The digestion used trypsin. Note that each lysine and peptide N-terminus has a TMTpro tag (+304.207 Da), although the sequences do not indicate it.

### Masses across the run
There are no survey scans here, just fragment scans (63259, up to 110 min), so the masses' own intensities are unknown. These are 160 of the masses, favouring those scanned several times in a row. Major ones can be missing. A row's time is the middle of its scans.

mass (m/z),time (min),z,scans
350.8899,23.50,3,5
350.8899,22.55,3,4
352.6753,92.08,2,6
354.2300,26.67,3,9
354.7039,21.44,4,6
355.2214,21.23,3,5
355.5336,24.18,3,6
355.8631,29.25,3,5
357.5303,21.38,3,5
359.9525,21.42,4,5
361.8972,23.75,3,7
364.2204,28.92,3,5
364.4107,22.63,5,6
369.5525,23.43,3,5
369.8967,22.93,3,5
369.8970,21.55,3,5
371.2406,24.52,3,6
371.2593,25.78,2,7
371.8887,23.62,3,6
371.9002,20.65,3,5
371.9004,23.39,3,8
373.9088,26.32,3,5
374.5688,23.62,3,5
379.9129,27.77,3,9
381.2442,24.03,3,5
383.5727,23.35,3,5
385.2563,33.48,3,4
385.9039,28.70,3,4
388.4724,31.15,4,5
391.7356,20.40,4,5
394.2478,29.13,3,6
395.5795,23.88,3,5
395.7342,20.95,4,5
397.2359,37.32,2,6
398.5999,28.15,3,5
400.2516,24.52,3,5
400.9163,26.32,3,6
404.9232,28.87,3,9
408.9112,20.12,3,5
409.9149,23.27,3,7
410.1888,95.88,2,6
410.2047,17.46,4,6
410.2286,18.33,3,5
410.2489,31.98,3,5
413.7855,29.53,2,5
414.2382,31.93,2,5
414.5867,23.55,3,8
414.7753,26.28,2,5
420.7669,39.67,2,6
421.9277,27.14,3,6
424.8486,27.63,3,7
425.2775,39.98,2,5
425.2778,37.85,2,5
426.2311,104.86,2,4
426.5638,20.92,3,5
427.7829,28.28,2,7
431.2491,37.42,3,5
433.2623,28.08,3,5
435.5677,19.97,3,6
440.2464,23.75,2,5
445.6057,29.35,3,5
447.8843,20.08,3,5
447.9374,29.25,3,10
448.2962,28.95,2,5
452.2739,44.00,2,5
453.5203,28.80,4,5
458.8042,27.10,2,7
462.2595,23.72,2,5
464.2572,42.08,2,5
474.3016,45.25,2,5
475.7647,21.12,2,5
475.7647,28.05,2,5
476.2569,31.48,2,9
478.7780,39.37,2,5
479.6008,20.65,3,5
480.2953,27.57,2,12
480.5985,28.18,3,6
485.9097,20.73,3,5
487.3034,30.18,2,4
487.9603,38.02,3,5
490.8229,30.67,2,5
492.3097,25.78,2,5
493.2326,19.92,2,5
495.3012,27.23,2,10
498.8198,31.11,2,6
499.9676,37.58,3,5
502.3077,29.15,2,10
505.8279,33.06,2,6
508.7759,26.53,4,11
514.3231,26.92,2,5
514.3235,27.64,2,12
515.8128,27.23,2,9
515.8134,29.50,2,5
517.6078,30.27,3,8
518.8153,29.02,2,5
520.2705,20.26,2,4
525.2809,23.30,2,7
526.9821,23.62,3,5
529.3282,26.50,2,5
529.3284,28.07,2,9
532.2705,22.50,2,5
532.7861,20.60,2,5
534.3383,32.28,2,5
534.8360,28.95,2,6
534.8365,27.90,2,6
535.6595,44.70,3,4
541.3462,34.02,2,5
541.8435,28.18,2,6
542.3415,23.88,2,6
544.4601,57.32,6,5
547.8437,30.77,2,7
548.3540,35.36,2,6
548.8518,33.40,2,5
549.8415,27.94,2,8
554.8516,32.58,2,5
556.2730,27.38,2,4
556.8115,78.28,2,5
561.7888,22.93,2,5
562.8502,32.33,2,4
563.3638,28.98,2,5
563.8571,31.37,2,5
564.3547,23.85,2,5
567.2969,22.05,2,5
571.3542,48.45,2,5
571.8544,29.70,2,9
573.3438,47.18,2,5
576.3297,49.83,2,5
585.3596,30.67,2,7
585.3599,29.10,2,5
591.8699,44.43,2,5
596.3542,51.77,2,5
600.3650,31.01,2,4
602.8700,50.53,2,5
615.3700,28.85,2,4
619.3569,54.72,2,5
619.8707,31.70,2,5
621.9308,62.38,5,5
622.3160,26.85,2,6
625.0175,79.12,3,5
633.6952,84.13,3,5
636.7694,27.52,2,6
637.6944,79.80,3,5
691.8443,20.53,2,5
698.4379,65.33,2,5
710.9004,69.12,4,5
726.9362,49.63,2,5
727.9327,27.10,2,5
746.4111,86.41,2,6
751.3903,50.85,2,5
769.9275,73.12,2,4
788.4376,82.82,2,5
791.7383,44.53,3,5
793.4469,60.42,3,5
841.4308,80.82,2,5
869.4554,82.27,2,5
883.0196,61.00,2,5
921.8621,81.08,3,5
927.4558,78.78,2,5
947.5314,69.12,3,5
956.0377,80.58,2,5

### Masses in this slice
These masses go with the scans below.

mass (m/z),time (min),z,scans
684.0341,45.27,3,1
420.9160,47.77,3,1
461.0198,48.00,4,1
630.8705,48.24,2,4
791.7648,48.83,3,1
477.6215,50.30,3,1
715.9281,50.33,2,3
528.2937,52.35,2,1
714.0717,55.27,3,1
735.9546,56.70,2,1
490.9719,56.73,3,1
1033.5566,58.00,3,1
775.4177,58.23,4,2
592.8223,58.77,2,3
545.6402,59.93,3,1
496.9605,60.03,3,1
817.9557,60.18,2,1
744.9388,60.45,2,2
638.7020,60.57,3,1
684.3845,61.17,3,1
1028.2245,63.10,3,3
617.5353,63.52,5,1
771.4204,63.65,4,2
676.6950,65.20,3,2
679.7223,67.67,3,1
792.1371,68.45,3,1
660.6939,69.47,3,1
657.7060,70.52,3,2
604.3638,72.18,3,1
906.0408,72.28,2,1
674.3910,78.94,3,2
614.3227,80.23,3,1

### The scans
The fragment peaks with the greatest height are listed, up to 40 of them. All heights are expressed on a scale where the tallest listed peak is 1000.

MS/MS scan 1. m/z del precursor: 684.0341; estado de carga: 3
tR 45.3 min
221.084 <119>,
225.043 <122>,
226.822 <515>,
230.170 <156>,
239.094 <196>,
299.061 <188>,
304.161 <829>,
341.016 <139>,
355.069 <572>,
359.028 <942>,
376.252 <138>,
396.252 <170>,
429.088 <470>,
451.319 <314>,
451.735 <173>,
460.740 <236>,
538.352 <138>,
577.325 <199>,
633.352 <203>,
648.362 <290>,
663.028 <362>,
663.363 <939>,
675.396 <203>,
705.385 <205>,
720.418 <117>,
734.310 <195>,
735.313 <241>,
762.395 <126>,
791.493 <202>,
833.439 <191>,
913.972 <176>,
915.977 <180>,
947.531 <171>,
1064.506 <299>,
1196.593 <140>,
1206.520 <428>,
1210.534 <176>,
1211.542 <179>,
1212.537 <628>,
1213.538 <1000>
Best match: SQGAGQTFEVMASK via the M+1 peak
Chance of being right: 70%
Alternative assignments: something else - 30%
Peak labels: y1 451.319; y2 538.352; b3 577.325; b4 648.362; b5 705.385; b6 833.439

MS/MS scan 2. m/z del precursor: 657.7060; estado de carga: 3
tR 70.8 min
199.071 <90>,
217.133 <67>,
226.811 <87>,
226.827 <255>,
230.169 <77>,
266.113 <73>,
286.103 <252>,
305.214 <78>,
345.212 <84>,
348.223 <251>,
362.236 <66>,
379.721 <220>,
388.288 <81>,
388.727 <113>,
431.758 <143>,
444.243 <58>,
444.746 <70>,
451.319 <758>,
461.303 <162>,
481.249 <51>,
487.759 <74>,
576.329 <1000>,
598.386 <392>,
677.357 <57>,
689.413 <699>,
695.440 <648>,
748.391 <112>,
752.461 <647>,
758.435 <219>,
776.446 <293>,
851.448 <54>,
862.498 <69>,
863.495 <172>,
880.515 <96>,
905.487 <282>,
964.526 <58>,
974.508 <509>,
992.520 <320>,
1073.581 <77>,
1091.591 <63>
Best match: GVDISESVQGPFK
Chance of being right: 99%
Alternative assignments: none
Peak labels: cleaved tag 305.214; y3²⁺ 348.223; b1 362.236; y1 451.319; b2 461.303; b3 576.329; y2 598.386; b4 689.413; y3 695.440; y4 752.461; b5-H2O 758.435; b5 776.446; y5-NH3 863.495; y5 880.515; b6 905.487; a7 964.526; b7-H2O 974.508; b7 992.520; b8-H2O 1073.581; b8 1091.591

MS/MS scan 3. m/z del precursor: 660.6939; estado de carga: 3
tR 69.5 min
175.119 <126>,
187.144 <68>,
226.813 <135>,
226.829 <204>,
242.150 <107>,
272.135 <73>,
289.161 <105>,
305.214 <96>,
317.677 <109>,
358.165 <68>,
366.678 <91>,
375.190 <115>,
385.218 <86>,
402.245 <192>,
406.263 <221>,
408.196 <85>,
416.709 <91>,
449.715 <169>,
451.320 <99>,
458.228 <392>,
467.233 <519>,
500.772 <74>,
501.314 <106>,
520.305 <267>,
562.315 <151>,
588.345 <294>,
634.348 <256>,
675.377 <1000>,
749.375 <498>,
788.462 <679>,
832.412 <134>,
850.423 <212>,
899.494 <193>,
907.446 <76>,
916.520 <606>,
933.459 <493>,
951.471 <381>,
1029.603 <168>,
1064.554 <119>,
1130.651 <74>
Best match: TNNDTTLQLSSVLNR
Chance of being right: 99%
Alternative assignments: none
Peak labels: y1 175.119; internal LQ 242.150; y2-NH3 272.135; y2 289.161; cleaved tag 305.214; y3-NH3 385.218; y3 402.245; b1 406.263; y4 501.314; b2 520.305; y5 588.345; b3 634.348; y6 675.377; b4 749.375; y7 788.462; b5-H2O 832.412; b5 850.423; y8-NH3 899.494; y8 916.520; b6-H2O 933.459; b6 951.471; y9 1029.603; b7 1064.554; y10 1130.651

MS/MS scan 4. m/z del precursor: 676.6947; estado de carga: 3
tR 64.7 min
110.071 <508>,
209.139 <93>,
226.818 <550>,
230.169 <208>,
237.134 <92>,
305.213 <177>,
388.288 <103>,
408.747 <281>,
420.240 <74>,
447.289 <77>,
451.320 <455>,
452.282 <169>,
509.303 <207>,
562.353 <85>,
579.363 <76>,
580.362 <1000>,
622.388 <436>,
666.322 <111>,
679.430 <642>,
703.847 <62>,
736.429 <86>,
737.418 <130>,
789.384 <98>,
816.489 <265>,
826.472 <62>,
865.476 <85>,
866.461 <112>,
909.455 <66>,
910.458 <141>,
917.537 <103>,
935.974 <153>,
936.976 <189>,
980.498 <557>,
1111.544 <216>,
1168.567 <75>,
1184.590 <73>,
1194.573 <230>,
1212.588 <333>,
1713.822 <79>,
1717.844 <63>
Best match: FGINEN[Deamidated]MTHVEK
Chance of being right: 70%
Alternative assignments: FGIN[Deamidated]ENMTHVEK - 25%
Same sequence; the site is what is uncertain.
Peak labels for the leading candidate: H immonium 110.071; internal HV-CO 209.139; internal HV 237.134; cleaved tag 305.213; y4²⁺ 408.747; y1 451.320; b1 452.282; b2 509.303; y2-H2O 562.353; y2 580.362; b3 622.388; b9-H2O²⁺ 666.322; y3 679.430; y9²⁺ 703.847; b4 736.429; b11²⁺ 789.384; y4 816.489; b5 865.476; y5 917.537; b6 980.498; b7 1111.544; a8 1184.590; b8-H2O 1194.573; b8 1212.588

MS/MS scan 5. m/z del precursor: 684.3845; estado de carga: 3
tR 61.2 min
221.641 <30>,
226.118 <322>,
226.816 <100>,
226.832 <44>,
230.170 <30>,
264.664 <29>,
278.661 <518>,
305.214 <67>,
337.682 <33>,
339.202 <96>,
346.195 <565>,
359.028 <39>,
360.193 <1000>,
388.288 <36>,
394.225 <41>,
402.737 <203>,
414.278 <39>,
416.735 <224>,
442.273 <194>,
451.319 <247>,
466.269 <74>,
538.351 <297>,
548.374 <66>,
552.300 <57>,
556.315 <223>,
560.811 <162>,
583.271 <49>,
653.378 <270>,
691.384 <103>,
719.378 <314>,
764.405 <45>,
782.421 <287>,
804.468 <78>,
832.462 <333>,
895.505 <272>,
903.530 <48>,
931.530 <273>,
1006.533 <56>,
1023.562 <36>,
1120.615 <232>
Best match: HNYIVPQLEDSK
Chance of being right: 99%
Alternative assignments: none
Peak labels: b1²⁺ 221.641; internal PQ 226.118; b2²⁺ 278.661; cleaved tag 305.214; internal PQL 339.202; b3²⁺ 360.193; a1 414.278; b4²⁺ 416.735; b1 442.273; y1 451.319; b5²⁺ 466.269; y2 538.351; y7-NH3²⁺ 552.300; b2 556.315; y7²⁺ 560.811; internal PQLED 583.271; y3 653.378; a3 691.384; b3 719.378; y4-H2O 764.405; y4 782.421; a4 804.468; b4 832.462; y5 895.505; a5 903.530; b5 931.530; y6-NH3 1006.533; y6 1023.562; y7 1120.615

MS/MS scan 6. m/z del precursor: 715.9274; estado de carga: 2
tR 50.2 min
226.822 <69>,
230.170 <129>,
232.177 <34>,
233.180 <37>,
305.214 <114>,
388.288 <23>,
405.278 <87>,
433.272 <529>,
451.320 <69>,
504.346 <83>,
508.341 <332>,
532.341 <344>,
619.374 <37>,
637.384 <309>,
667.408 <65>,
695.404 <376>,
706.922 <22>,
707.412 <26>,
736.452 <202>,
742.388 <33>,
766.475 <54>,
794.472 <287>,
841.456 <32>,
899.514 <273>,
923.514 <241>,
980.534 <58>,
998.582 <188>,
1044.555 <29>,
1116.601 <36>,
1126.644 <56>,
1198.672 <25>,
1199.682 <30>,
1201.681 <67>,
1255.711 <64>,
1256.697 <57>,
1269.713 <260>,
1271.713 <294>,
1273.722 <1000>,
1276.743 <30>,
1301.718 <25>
Best match: QVYVEGK
Chance of being right: 99%
Alternative assignments: none
Peak labels: cleaved tag 305.214; a1 405.278; b1 433.272; y1 451.320; a2 504.346; y2 508.341; b2 532.341; y3-H2O 619.374; y3 637.384; a3 667.408; b3 695.404; parent-H2O²⁺ 706.922; parent-NH3²⁺ 707.412; y4 736.452; a4 766.475; b4 794.472; y5 899.514; b5 923.514; b6 980.534; y6 998.582

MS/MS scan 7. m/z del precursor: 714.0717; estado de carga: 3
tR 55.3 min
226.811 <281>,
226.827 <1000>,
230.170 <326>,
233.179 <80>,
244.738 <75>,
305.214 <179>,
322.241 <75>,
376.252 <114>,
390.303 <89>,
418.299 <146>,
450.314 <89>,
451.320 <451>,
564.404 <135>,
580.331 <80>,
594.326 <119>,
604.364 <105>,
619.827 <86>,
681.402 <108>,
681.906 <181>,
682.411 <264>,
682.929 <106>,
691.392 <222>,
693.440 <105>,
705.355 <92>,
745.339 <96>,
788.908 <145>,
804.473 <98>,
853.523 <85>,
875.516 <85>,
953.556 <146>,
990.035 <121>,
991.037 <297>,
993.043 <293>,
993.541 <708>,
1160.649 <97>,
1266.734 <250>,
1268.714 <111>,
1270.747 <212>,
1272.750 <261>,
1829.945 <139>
Best match: IADRNAQNPYELK
Chance of being right: 99%
Alternative assignments: none
Peak labels: cleaved tag 305.214; a1 390.303; b1 418.299; y1 451.320; y2 564.404; b8²⁺ 594.326; b3 604.364; y3 693.440; b11²⁺ 788.908; y5 953.556

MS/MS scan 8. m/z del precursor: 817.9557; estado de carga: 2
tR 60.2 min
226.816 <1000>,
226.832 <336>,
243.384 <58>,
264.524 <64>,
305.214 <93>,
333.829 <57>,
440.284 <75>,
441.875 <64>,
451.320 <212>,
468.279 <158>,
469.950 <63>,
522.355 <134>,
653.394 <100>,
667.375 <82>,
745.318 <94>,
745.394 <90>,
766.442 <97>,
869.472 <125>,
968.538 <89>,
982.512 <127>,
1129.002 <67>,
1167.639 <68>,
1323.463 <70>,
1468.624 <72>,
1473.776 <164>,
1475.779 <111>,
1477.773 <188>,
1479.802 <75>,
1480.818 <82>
Best match: YQAVTDMAK
Chance of being right: 99%
Alternative assignments: none
Peak labels: cleaved tag 305.214; a1 440.284; y1 451.320; b1 468.279; y2 522.355; y3 653.394; b3 667.375; b4 766.442; y5 869.472; y6 968.538; b6 982.512; y8 1167.639

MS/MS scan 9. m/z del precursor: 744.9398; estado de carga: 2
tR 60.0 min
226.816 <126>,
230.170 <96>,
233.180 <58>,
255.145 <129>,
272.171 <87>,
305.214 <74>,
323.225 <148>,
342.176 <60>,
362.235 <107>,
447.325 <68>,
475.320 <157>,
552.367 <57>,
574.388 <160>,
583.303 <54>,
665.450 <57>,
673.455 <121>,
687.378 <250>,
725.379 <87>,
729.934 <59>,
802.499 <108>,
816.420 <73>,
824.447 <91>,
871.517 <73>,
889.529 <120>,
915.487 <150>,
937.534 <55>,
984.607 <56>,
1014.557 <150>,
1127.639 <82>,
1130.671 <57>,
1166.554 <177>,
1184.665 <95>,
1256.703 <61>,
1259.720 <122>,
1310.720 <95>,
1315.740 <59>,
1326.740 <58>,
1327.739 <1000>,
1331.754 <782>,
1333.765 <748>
Best match: GIVVESIQSPR
Chance of being right: 99%
Alternative assignments: none
Peak labels: y2-NH3 255.145; y2 272.171; cleaved tag 305.214; y3-NH3 342.176; b1 362.235; a2 447.325; b2 475.320; b3 574.388; b4 673.455; y6 687.378; b5 802.499; y7 816.420; b6-H2O 871.517; b6 889.529; y8 915.487; b7-H2O 984.607; y9 1014.557; y10 1127.639; b8 1130.671
Likely interfering peptide: YDAAVITK/2 at m/z 744.95, with y2 552.367; b2 583.303; y3 665.450; b4 725.379; b5 824.447; b6 937.534

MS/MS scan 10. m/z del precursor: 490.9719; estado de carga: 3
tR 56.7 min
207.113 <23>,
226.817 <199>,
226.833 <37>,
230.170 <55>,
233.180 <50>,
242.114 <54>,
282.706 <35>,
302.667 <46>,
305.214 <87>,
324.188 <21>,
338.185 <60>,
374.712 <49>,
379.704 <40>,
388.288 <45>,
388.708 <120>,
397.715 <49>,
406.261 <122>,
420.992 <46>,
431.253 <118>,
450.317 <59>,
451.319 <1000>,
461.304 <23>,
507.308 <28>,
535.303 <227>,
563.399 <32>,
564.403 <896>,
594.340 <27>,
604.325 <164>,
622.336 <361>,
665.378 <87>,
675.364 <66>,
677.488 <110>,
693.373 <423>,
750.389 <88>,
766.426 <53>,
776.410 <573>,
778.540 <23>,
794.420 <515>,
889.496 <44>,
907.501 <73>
Best match: TESATILK
Chance of being right: 99%
Alternative assignments: none
Peak labels: y2²⁺ 282.706; cleaved tag 305.214; b1 406.261; y1 451.319; a2 507.308; b2 535.303; y2 564.403; a3 594.340; b3-H2O 604.325; b3 622.336; a4 665.378; b4-H2O 675.364; y3 677.488; b4 693.373; a5 766.426; b5-H2O 776.410; y4 778.540; b5 794.420; b6-H2O 889.496; b6 907.501

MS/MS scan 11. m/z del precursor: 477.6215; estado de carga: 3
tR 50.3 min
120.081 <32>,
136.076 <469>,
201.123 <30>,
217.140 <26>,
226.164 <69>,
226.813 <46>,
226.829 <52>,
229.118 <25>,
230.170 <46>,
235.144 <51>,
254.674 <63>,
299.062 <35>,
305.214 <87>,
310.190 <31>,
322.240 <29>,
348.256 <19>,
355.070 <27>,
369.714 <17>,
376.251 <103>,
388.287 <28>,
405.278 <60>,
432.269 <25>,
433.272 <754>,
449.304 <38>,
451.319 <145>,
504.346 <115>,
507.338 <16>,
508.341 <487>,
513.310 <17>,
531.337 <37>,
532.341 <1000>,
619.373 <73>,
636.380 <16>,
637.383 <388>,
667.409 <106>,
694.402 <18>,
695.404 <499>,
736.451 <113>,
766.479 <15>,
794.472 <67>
Same neutral mass as scan 6, in a different charge state and at about the same time. The peaks in common include scan 6's b1, b2, b3, b4, y1, y2, y3 and y4.
Best match: QVYVEGK
Chance of being right: 99%
Alternative assignments: none
Peak labels: Y immonium 136.076; internal VE-CO 201.123; y1²⁺ 226.164; internal VE 229.118; y2²⁺ 254.674; cleaved tag 305.214; y3-H2O²⁺ 310.190; a1 405.278; b1 433.272; y1 451.319; a2 504.346; y2 508.341; b2 532.341; y3-H2O 619.373; y3 637.383; a3 667.409; b3 695.404; y4 736.451; a4 766.479; b4 794.472

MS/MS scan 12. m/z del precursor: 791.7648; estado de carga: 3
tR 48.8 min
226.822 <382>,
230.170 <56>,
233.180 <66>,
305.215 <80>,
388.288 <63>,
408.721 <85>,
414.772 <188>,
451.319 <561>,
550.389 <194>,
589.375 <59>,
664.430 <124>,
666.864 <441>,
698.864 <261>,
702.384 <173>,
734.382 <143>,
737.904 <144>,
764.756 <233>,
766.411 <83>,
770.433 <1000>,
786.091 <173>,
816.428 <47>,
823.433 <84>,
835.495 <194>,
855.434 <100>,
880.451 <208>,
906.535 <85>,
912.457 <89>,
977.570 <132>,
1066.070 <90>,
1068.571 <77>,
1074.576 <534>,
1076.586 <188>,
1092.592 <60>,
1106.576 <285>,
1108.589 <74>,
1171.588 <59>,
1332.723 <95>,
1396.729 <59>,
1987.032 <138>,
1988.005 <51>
Best match: AGRPM[Oxidation]IYTADAAGNNVK
Chance of being right: 99%
Alternative assignments: none
Peak labels: cleaved tag 305.215; b5-NH3²⁺ 408.721; y1 451.319; y2 550.389; b3 589.375; y3 664.430; b10²⁺ 698.864; b11²⁺ 734.382; parent-CH4SO³⁺ 770.433; parent-NH3³⁺ 786.091; b5-NH3 816.428; y5 835.495; b14²⁺ 855.434; y6 906.535; b15²⁺ 912.457; y7 977.570; y8-H2O 1074.576; y8 1092.592; b10-CH4SO 1332.723; b10 1396.729

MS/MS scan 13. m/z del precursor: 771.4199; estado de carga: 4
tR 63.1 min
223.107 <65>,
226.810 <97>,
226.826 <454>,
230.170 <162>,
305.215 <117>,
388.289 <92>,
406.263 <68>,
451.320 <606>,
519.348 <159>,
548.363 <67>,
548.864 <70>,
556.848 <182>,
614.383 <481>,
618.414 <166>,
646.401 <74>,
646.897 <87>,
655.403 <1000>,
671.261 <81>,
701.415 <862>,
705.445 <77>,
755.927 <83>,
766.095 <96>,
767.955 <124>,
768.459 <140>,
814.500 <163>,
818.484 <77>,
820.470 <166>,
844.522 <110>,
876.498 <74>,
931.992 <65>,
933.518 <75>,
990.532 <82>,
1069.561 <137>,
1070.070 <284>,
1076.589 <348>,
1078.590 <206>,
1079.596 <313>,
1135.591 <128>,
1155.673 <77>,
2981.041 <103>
Best match: TIVSDGKPQTDNDTGMISYK
Chance of being right: 99%
Alternative assignments: none
Peak labels: cleaved tag 305.215; b1 406.263; y1 451.320; b2 519.348; y2 614.383; b3 618.414; b7-H2O²⁺ 646.401; b7-H2O²⁺ iso1 646.897; b7²⁺ 655.403; internal PQTDND 671.261; y3 701.415; b4 705.445; b9²⁺ 767.955; b9²⁺ iso1 768.459; y4 814.500; b10²⁺ 818.484; b5 820.470; b13²⁺ 990.532; b15²⁺ 1069.561; b15²⁺ iso1 1070.070

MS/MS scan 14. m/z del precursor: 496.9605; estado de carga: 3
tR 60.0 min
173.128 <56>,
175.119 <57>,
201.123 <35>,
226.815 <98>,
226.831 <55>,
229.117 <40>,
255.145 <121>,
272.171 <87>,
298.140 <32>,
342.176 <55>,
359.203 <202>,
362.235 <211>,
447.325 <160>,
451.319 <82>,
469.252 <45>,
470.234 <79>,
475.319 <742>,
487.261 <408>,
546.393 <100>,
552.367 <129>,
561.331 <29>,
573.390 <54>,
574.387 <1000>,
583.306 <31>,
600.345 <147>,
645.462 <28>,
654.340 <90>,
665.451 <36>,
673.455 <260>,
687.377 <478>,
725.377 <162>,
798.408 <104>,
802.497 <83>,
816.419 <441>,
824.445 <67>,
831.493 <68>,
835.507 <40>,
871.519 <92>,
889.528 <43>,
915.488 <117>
The same neutral mass as scan 9, at another charge and at about the same time. Recurring here: that scan's b3, b4, b5, b6, y2, y6, y7 and y8.
Best match: GIVVESIQSPR
Chance of being right: 99%
Alternative assignments: none
Peak labels: internal SI-CO 173.128; y1 175.119; internal SI 201.123; internal VE 229.117; y2-NH3 255.145; y2 272.171; y3-NH3 342.176; y3 359.203; b1 362.235; a2 447.325; y4-H2O 469.252; y4-NH3 470.234; b2 475.319; y4 487.261; a3 546.393; b3 574.387; y5 600.345; a4 645.462; b4 673.455; y6 687.377; y7-H2O 798.408; b5 802.497; y7 816.419; b6-H2O 871.519; b6 889.528; y8 915.488
Likely interfering peptide: YDAAVITK/3 at m/z 496.97, with y1 451.319; y2 552.367; b2 583.306; b3 654.340; y3 665.451; b4 725.377; b5 824.445

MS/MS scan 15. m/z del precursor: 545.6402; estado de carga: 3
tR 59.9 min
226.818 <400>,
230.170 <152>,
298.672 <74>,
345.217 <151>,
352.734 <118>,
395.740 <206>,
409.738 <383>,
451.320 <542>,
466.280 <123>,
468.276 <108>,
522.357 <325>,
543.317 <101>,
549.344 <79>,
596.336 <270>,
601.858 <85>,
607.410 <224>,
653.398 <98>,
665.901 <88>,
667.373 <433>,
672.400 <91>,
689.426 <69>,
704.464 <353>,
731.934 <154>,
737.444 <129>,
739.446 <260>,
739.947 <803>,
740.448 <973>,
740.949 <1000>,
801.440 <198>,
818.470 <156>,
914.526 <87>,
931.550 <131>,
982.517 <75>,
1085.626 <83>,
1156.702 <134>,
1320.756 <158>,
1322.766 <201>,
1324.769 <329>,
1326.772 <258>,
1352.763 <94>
The same neutral mass as scan 8, at another charge and at about the same time. The peaks in common include that scan's b1, b3, b6, y1, y2 and y3.
Best match: YQAVTDMAK
Chance of being right: 99%
Alternative assignments: none
Peak labels: y1 451.320; b1 468.276; y2 522.357; b2 596.336; y3 653.398; b3 667.373; b6 982.517
Likely interfering peptide: LRDELPGVK/3 at m/z 545.67, with y3 607.410; b3 689.426; y4 704.464; b4 818.470; b5 931.550; b7 1085.626

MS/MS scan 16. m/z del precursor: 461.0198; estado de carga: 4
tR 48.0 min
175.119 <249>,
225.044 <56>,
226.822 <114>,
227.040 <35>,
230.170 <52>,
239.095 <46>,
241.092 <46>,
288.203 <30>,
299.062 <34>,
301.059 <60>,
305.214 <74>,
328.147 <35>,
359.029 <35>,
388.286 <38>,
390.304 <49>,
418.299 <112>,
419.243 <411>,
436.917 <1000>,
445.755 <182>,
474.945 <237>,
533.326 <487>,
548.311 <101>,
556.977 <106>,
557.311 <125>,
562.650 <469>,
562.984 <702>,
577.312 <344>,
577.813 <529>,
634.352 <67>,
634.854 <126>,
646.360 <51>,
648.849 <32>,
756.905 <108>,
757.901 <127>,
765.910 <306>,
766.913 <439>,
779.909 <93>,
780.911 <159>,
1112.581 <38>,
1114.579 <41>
Best match: IDGREKDMIR
Chance of being right: 99%
Alternative assignments: none
Peak labels: y1 175.119; y2 288.203; cleaved tag 305.214; a1 390.304; b1 418.299; y3 419.243; y8³⁺ 436.917; b7³⁺ 474.945; b2 533.326; y6²⁺ 548.311; y8-NH3²⁺ 646.360

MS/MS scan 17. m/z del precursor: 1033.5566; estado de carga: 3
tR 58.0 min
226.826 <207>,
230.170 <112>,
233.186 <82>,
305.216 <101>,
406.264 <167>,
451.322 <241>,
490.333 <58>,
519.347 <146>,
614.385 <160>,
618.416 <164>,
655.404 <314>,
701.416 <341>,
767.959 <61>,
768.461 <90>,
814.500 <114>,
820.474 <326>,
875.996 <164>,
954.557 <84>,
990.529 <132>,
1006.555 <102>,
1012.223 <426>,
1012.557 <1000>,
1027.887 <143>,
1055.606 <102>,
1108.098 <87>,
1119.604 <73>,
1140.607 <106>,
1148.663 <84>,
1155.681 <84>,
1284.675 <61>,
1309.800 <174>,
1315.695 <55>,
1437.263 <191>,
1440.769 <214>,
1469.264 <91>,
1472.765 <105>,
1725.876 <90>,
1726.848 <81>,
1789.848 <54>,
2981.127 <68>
Against scan 13, this peptide measures about 16.00 Da heavier. The peaks in common include scan 13's b5, b7²⁺, b9²⁺, b13²⁺, y1, y2, y3 and y4.
Best match: TIVSDGKPQTDNDTGM[Oxidation]ISYK
Chance of being right: 99%
Alternative assignments: none
Peak labels: cleaved tag 305.216; b1 406.264; y1 451.322; internal GK 490.333; b2 519.347; y2 614.385; b3 618.416; b7²⁺ 655.404; y3 701.416; b9²⁺ 767.959; b9²⁺ iso1 768.461; y4 814.500; b5 820.474; b11²⁺ 875.996; y6-CH4SO 954.557; b13²⁺ 990.529; parent-CH4SO³⁺ 1012.223; parent-CH4SO³⁺ iso1 1012.557; parent-NH3³⁺ 1027.887; y7-CH4SO 1055.606; y7 1119.604; y9-CH4SO 1284.675; b7 1309.800; y13 1789.848

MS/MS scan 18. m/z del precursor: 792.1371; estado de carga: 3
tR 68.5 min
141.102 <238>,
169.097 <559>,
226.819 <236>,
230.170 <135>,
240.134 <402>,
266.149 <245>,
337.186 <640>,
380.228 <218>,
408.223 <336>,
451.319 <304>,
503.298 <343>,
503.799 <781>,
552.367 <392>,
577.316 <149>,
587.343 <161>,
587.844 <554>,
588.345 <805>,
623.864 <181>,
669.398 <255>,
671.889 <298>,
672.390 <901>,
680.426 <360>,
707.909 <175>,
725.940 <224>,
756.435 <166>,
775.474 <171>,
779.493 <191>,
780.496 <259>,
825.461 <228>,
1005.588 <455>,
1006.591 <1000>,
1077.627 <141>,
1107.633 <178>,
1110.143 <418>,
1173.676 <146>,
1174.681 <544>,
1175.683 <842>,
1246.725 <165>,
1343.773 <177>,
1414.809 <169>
Best match: AAKIESELVSSKAE
Chance of being right: 60%
Alternative assignments: something else - 40%
Peak labels: b5-H2O²⁺ 552.367; b7²⁺ 669.398; b8²⁺ 725.940; b9²⁺ 775.474; y5 825.461

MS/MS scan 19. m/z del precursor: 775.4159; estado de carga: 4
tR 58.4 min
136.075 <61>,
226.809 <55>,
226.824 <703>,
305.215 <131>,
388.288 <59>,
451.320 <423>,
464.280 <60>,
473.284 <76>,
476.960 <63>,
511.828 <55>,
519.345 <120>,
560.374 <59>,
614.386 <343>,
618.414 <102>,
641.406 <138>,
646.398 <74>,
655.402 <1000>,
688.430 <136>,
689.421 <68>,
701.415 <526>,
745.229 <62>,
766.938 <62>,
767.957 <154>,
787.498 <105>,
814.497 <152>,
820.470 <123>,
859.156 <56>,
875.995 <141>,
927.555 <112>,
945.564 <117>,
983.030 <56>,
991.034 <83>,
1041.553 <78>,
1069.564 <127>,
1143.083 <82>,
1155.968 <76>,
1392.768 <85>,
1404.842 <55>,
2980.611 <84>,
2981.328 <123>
Same neutral mass as scan 17, in a different charge state and at about the same time. Shared peaks include that scan's b5, b7²⁺, b9²⁺, b11²⁺, y1, y2, y3 and y4.
Best match: TIVSDGKPQTDNDTGM[Oxidation]ISYK
Chance of being right: 99%
Alternative assignments: none
Peak labels: Y immonium 136.075; cleaved tag 305.215; y1 451.320; b2 519.345; y2 614.386; b3 618.414; b7-H2O²⁺ 646.398; b7²⁺ 655.402; y3 701.415; b9²⁺ 767.957; y4 814.497; b5 820.470; b11²⁺ 875.995; b15²⁺ 1069.564; b16²⁺ 1143.083

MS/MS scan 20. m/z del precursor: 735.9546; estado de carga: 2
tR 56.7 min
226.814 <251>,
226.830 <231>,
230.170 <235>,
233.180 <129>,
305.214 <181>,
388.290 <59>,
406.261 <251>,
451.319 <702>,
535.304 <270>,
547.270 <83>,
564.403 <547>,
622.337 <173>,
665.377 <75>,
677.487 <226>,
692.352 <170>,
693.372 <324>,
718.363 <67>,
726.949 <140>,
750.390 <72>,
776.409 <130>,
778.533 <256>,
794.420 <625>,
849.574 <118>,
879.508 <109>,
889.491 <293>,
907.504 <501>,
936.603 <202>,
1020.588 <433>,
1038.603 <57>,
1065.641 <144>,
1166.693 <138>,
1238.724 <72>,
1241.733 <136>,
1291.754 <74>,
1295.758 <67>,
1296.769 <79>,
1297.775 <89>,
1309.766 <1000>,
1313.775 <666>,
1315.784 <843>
The same neutral mass as scan 10, at another charge and at about the same time. Shared peaks include that scan's b3, b4, b5, b6, y1, y2, y3 and y4.
Best match: TESATILK
Chance of being right: 99%
Alternative assignments: none
Peak labels: cleaved tag 305.214; b1 406.261; y1 451.319; b2 535.304; y2 564.403; b3 622.337; a4 665.377; y3 677.487; b4 693.372; parent-H2O²⁺ 726.949; b5-H2O 776.409; y4 778.533; b5 794.420; y5 849.574; a6 879.508; b6-H2O 889.491; b6 907.504; y6 936.603; b7 1020.588; y7 1065.641

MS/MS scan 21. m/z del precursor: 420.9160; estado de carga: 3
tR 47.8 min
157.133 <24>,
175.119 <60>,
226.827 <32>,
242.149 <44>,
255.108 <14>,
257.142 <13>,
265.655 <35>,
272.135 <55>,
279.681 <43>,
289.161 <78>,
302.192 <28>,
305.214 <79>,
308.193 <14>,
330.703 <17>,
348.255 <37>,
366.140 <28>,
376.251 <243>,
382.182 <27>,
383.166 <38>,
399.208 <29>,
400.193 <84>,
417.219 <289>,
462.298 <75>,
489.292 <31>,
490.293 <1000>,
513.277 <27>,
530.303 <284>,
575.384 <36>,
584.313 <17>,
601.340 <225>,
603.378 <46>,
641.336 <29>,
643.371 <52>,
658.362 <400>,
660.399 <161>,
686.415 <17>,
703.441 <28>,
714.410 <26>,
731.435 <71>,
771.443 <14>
Best match: ANLGALQNR
Chance of being right: 99%
Alternative assignments: none
Peak labels: y1 175.119; internal LQ 242.149; y4-NH3²⁺ 257.142; y4²⁺ 265.655; y2-NH3 272.135; y2 289.161; cleaved tag 305.214; a1 348.255; b1 376.251; y3-H2O 399.208; y3-NH3 400.193; y3 417.219; a2 462.298; b2 490.293; y4-NH3 513.277; y4 530.303; a3 575.384; y5-NH3 584.313; y5 601.340; b3 603.378; y6-NH3 641.336; b4-NH3 643.371; y6 658.362; b4 660.399; a5 703.441; b5-NH3 714.410; b5 731.435; y7 771.443

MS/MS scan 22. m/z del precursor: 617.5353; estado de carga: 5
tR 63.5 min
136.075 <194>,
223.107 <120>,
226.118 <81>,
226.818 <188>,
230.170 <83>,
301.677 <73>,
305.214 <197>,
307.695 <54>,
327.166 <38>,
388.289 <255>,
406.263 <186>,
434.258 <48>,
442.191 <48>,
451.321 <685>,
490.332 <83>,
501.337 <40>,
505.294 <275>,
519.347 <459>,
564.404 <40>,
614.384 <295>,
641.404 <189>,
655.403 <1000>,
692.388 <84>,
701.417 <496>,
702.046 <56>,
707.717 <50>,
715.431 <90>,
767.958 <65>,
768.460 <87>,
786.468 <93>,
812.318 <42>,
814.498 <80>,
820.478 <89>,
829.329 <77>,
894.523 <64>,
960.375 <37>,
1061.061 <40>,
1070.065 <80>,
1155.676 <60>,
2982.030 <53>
Best match: TIVSDGKPQTDNDTGMISYK via the M+1 peak
Chance of being right: 45%
Alternative assignments: TIVSDGKPQTDN[Deamidated]DTGMISYK - 35%; TIVSDGKPQ[Deamidated]TDNDTGMISYK - 5%; something else - 15%
Peak labels for the leading candidate: Y immonium 136.075; internal PQ 226.118; cleaved tag 305.214; y2²⁺ 307.695; internal PQT 327.166; b1 406.263; internal PQTD 442.191; y1 451.321; internal GK 490.332; b2-H2O 501.337; b2 519.347; y2 614.384; b7²⁺ 655.403; internal SDGK 692.388; y3 701.417; b9²⁺ 767.958; b9²⁺ iso1 768.460; y4 814.498; b5 820.478; b15-NH3²⁺ 1061.061

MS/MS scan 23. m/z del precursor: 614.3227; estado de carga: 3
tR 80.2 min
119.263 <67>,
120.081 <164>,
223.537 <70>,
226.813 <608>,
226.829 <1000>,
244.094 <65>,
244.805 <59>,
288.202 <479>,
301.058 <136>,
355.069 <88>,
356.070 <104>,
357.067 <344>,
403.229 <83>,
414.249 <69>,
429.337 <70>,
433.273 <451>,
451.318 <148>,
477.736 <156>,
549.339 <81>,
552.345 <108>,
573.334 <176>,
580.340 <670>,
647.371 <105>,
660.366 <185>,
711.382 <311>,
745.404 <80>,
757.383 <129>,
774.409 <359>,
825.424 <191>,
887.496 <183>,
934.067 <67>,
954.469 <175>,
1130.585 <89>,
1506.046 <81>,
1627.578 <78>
Best match: QFMNELNSGLDLR
Chance of being right: 99%
Alternative assignments: none
Peak labels: F immonium 120.081; internal NE 244.094; y2 288.202; y3 403.229; b1 433.273; a2 552.345; y5 573.334; b2 580.340; y6 660.366; b3 711.382; y7-NH3 757.383; y7 774.409; b4 825.424; y8 887.496; b5 954.469; y10 1130.585

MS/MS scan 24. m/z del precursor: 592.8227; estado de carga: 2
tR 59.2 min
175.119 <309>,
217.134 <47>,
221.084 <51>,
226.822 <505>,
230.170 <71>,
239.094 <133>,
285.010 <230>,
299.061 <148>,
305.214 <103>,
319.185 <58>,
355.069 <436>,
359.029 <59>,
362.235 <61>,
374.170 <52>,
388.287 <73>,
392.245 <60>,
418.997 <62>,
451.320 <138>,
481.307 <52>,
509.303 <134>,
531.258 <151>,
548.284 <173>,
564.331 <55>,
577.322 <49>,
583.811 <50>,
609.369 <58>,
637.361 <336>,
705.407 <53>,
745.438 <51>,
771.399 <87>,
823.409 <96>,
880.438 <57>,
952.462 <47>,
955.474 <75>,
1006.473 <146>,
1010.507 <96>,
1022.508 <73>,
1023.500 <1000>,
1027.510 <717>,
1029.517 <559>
Best match: GFQPFER
Chance of being right: 90%
Alternative assignments: none
Peak labels: y1 175.119; cleaved tag 305.214; b1 362.235; internal PFE 374.170; a2 481.307; b2 509.303; y4-NH3 531.258; y4 548.284; parent-H2O²⁺ 583.811; a3 609.369; b3 637.361; y6 823.409

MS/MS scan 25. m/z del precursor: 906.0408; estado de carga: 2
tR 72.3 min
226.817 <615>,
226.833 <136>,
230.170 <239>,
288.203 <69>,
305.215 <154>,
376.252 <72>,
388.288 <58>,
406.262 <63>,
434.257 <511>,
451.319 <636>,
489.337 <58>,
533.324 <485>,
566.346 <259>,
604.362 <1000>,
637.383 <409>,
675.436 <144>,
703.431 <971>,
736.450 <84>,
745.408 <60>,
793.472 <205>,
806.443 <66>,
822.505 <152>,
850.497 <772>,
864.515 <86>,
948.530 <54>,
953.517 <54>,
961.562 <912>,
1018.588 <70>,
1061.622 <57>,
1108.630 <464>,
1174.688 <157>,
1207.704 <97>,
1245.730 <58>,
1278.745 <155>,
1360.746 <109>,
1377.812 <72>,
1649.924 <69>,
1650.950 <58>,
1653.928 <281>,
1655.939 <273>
Best match: ALTGSDVLIADK
Chance of being right: 85%
Alternative assignments: ALTGSEVLVADK - 5%
More than one peptide fits the precursor and some of the fragments.
Peak labels for the leading candidate: cleaved tag 305.215; b1 376.252; y1 451.319; b2 489.337; y2 566.346; y3 637.383; b7 948.530; b8 1061.622; b9 1174.688; b10 1245.730; b11 1360.746
Likely interfering peptide: EVAVFPAGVANK/2 at m/z 905.54, with b2 533.324; b3 604.362; b4 703.431; b5 850.497; b7 1018.588

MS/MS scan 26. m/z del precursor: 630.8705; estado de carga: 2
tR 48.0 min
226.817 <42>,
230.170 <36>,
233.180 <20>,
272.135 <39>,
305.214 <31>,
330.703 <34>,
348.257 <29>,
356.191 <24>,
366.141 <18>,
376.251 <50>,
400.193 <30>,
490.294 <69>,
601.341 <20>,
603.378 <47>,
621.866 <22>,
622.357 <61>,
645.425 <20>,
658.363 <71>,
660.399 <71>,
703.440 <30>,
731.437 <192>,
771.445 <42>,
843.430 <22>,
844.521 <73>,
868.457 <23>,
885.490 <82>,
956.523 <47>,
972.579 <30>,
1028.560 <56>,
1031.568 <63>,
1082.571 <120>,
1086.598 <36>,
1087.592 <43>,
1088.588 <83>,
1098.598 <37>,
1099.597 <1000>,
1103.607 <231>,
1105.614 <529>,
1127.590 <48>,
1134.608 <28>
The same neutral mass as scan 21, in a different charge state and at about the same time. Shared peaks include scan 21's b1, b2, b3, b4, b5, y5, y6 and y7.
Best match: ANLGALQNR
Chance of being right: 99%
Alternative assignments: none
Peak labels: y2-NH3 272.135; cleaved tag 305.214; a1 348.257; internal LQN 356.191; b1 376.251; y3-NH3 400.193; b2 490.294; y5 601.341; b3 603.378; parent-H2O²⁺ 621.866; parent-NH3²⁺ 622.357; y6 658.363; b4 660.399; a5 703.440; b5 731.437; y7 771.445; b6 844.521; y8-NH3 868.457; y8 885.490; b7 972.579

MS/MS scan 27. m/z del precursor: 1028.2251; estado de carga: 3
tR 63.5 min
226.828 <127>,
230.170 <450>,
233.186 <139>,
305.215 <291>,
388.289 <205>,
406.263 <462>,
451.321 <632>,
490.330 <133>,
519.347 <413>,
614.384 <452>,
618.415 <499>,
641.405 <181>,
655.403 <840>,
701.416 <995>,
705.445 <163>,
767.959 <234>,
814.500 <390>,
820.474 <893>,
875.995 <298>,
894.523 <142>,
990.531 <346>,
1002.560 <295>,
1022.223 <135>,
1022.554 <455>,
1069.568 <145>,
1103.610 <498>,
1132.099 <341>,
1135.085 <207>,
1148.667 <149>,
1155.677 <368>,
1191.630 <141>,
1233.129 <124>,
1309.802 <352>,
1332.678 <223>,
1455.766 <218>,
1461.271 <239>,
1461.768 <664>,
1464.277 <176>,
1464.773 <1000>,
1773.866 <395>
Same neutral mass as scan 13, in a different charge state and at about the same time. The peaks in common include scan 13's b7²⁺, b9²⁺, b13²⁺, b15²⁺, y1, y2, y3 and y4.
Best match: TIVSDGKPQTDNDTGMISYK
Chance of being right: 99%
Alternative assignments: none
Peak labels: cleaved tag 305.215; b1 406.263; y1 451.321; internal GK 490.330; b2 519.347; y2 614.384; b3 618.415; b7²⁺ 655.403; y3 701.416; b4 705.445; b9²⁺ 767.959; y4 814.500; b5 820.474; b11²⁺ 875.995; b13²⁺ 990.531; y6 1002.560; parent-H2O³⁺ 1022.223; parent-NH3³⁺ 1022.554; b15²⁺ 1069.568; y7 1103.610; y15²⁺ 1132.099; b16²⁺ 1135.085; b17²⁺ 1191.630; y17²⁺ 1233.129; b7 1309.802; y9 1332.678; y13 1773.866

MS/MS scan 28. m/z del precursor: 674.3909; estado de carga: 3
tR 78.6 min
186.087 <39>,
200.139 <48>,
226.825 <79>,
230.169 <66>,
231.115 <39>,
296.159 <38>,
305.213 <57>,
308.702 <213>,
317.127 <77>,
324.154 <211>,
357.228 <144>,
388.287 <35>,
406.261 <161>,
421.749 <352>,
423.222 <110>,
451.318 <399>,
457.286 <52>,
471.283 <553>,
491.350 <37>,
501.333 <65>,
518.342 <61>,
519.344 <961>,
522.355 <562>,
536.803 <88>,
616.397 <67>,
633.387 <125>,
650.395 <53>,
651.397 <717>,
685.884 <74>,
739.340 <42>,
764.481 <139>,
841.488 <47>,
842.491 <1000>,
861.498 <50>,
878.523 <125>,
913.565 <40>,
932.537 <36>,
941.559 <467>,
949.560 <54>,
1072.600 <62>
Best match: TLPPEVMANIEAK
Chance of being right: 99%
Alternative assignments: none
Peak labels: internal AN 186.087; internal VM 231.115; cleaved tag 305.213; internal MAN 317.127; internal PPE 324.154; b1 406.261; internal PPEV 423.222; y1 451.318; a2 491.350; b2-H2O 501.333; b2 519.344; y2 522.355; b3 616.397; y3-H2O 633.387; y3 651.397; y4 764.481; b5 842.491; y5-NH3 861.498; y5 878.523; a6 913.565; y6-NH3 932.537; b6 941.559; y6 949.560; b7 1072.600

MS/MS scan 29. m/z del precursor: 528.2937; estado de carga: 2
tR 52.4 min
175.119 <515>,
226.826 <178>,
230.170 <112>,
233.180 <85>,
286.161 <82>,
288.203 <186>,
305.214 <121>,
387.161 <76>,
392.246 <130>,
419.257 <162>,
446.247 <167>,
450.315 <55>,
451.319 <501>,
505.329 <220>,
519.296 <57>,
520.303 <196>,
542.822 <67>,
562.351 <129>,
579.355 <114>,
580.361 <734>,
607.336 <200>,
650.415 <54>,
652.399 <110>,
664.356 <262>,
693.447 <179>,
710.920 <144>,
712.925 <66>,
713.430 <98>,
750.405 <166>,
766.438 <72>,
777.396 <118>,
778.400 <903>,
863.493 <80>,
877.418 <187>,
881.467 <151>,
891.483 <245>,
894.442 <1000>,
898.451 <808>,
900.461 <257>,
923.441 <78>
Best match: not identified
Several fragments fit a peptide of similar m/z: NTSGNLIEK/3 at m/z 528.65, with y1 451.319; b2 520.303; y2 580.361; b3 607.336; b4 664.356; y3 693.447; b5 778.400; b6 891.483

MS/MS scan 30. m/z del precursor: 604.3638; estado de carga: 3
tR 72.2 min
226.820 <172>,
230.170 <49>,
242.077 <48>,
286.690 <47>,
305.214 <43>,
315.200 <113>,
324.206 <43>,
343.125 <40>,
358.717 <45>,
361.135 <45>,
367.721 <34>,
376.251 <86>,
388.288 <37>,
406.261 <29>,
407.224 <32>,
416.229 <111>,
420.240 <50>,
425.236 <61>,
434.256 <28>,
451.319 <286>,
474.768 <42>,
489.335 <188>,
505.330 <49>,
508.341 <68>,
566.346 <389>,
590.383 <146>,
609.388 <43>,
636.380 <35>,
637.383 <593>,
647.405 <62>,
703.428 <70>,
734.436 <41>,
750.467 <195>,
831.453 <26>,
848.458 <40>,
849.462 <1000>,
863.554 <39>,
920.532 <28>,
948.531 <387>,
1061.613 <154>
The same neutral mass as scan 25, at another charge and at about the same time. Shared peaks include scan 25's b1, b2, b7, b8, y1, y2 and y3.
Best match: ALTGSDVLIADK
Chance of being right: 99%
Alternative assignments: none
Peak labels: cleaved tag 305.214; internal TGSD 361.135; b1 376.251; y1 451.319; b2 489.335; y2 566.346; b3 590.383; y3 637.383; b4 647.405; b5 734.436; y4 750.467; b6-H2O 831.453; b6 849.462; y5 863.554; a7 920.532; b7 948.531; b8 1061.613

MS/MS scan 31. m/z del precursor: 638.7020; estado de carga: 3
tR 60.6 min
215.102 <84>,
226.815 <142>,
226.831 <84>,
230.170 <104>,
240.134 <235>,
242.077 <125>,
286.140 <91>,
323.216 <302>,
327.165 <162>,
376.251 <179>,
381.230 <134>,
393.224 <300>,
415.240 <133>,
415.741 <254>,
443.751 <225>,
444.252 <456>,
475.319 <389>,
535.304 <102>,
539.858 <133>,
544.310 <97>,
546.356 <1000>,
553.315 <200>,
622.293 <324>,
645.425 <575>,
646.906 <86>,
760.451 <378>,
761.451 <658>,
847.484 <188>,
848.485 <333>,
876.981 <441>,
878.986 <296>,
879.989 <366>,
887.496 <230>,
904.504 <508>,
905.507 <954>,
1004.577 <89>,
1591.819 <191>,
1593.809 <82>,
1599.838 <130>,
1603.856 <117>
Best match: KEVLVDNDFAR
Chance of being right: 90%
Alternative assignments: none
Peak labels: y3 393.224; b4²⁺ 539.858; y5 622.293; b6²⁺ 646.906

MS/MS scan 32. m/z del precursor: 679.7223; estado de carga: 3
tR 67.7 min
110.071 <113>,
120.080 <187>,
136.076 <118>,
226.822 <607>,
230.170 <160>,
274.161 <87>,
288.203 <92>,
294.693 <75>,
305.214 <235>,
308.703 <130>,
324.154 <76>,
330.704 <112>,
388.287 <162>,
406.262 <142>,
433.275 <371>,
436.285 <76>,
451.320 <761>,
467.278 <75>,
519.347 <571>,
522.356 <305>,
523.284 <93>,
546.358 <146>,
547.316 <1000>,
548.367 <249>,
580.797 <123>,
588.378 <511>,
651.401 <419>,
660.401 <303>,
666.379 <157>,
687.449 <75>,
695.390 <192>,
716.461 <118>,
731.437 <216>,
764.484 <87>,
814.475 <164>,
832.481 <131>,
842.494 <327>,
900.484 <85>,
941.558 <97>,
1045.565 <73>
Relative to scan 28, this peptide measures about 15.99 Da heavier. Shared peaks include that scan's b1, b2, b5, b6, y1, y2, y3 and y4.
Best match: TLPPEVM[Oxidation]ANIEAK
Chance of being right: 99%
Alternative assignments: none
Peak labels: cleaved tag 305.214; internal PPE 324.154; b1 406.262; y1 451.320; b2 519.347; y2 522.356; y3 651.401; y4 764.484; b5 842.494; b6 941.558

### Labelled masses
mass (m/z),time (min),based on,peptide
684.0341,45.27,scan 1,SQGAGQTFEVMASK via the M+1 peak (uncertain)
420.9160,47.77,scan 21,ANLGALQNR
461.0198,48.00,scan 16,IDGREKDMIR
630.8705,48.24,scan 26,ANLGALQNR
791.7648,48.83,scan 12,AGRPM[Oxidation]IYTADAAGNNVK
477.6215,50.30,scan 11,QVYVEGK
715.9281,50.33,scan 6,QVYVEGK
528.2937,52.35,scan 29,unassigned
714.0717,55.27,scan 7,IADRNAQNPYELK
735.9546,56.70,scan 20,TESATILK
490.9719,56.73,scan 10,TESATILK
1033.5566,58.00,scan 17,TIVSDGKPQTDNDTGM[Oxidation]ISYK
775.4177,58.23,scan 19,TIVSDGKPQTDNDTGM[Oxidation]ISYK
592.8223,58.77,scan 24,GFQPFER
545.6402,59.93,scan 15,YQAVTDMAK
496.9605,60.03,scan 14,GIVVESIQSPR
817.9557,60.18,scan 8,YQAVTDMAK
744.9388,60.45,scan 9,GIVVESIQSPR
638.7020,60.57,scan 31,KEVLVDNDFAR
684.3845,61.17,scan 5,HNYIVPQLEDSK
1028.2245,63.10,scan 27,TIVSDGKPQTDNDTGMISYK
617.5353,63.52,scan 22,TIVSDGKPQTDNDTGMISYK via the M+1 peak (modification uncertain)
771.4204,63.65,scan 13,TIVSDGKPQTDNDTGMISYK
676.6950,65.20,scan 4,FGINEN[Deamidated]MTHVEK (site uncertain)
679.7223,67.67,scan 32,TLPPEVM[Oxidation]ANIEAK
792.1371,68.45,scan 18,AAKIESELVSSKAE (uncertain)
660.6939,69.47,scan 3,TNNDTTLQLSSVLNR
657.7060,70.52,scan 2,GVDISESVQGPFK
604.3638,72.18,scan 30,ALTGSDVLIADK
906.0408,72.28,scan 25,ALTGSDVLIADK
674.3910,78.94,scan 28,TLPPEVMANIEAK
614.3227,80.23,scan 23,QFMNELNSGLDLR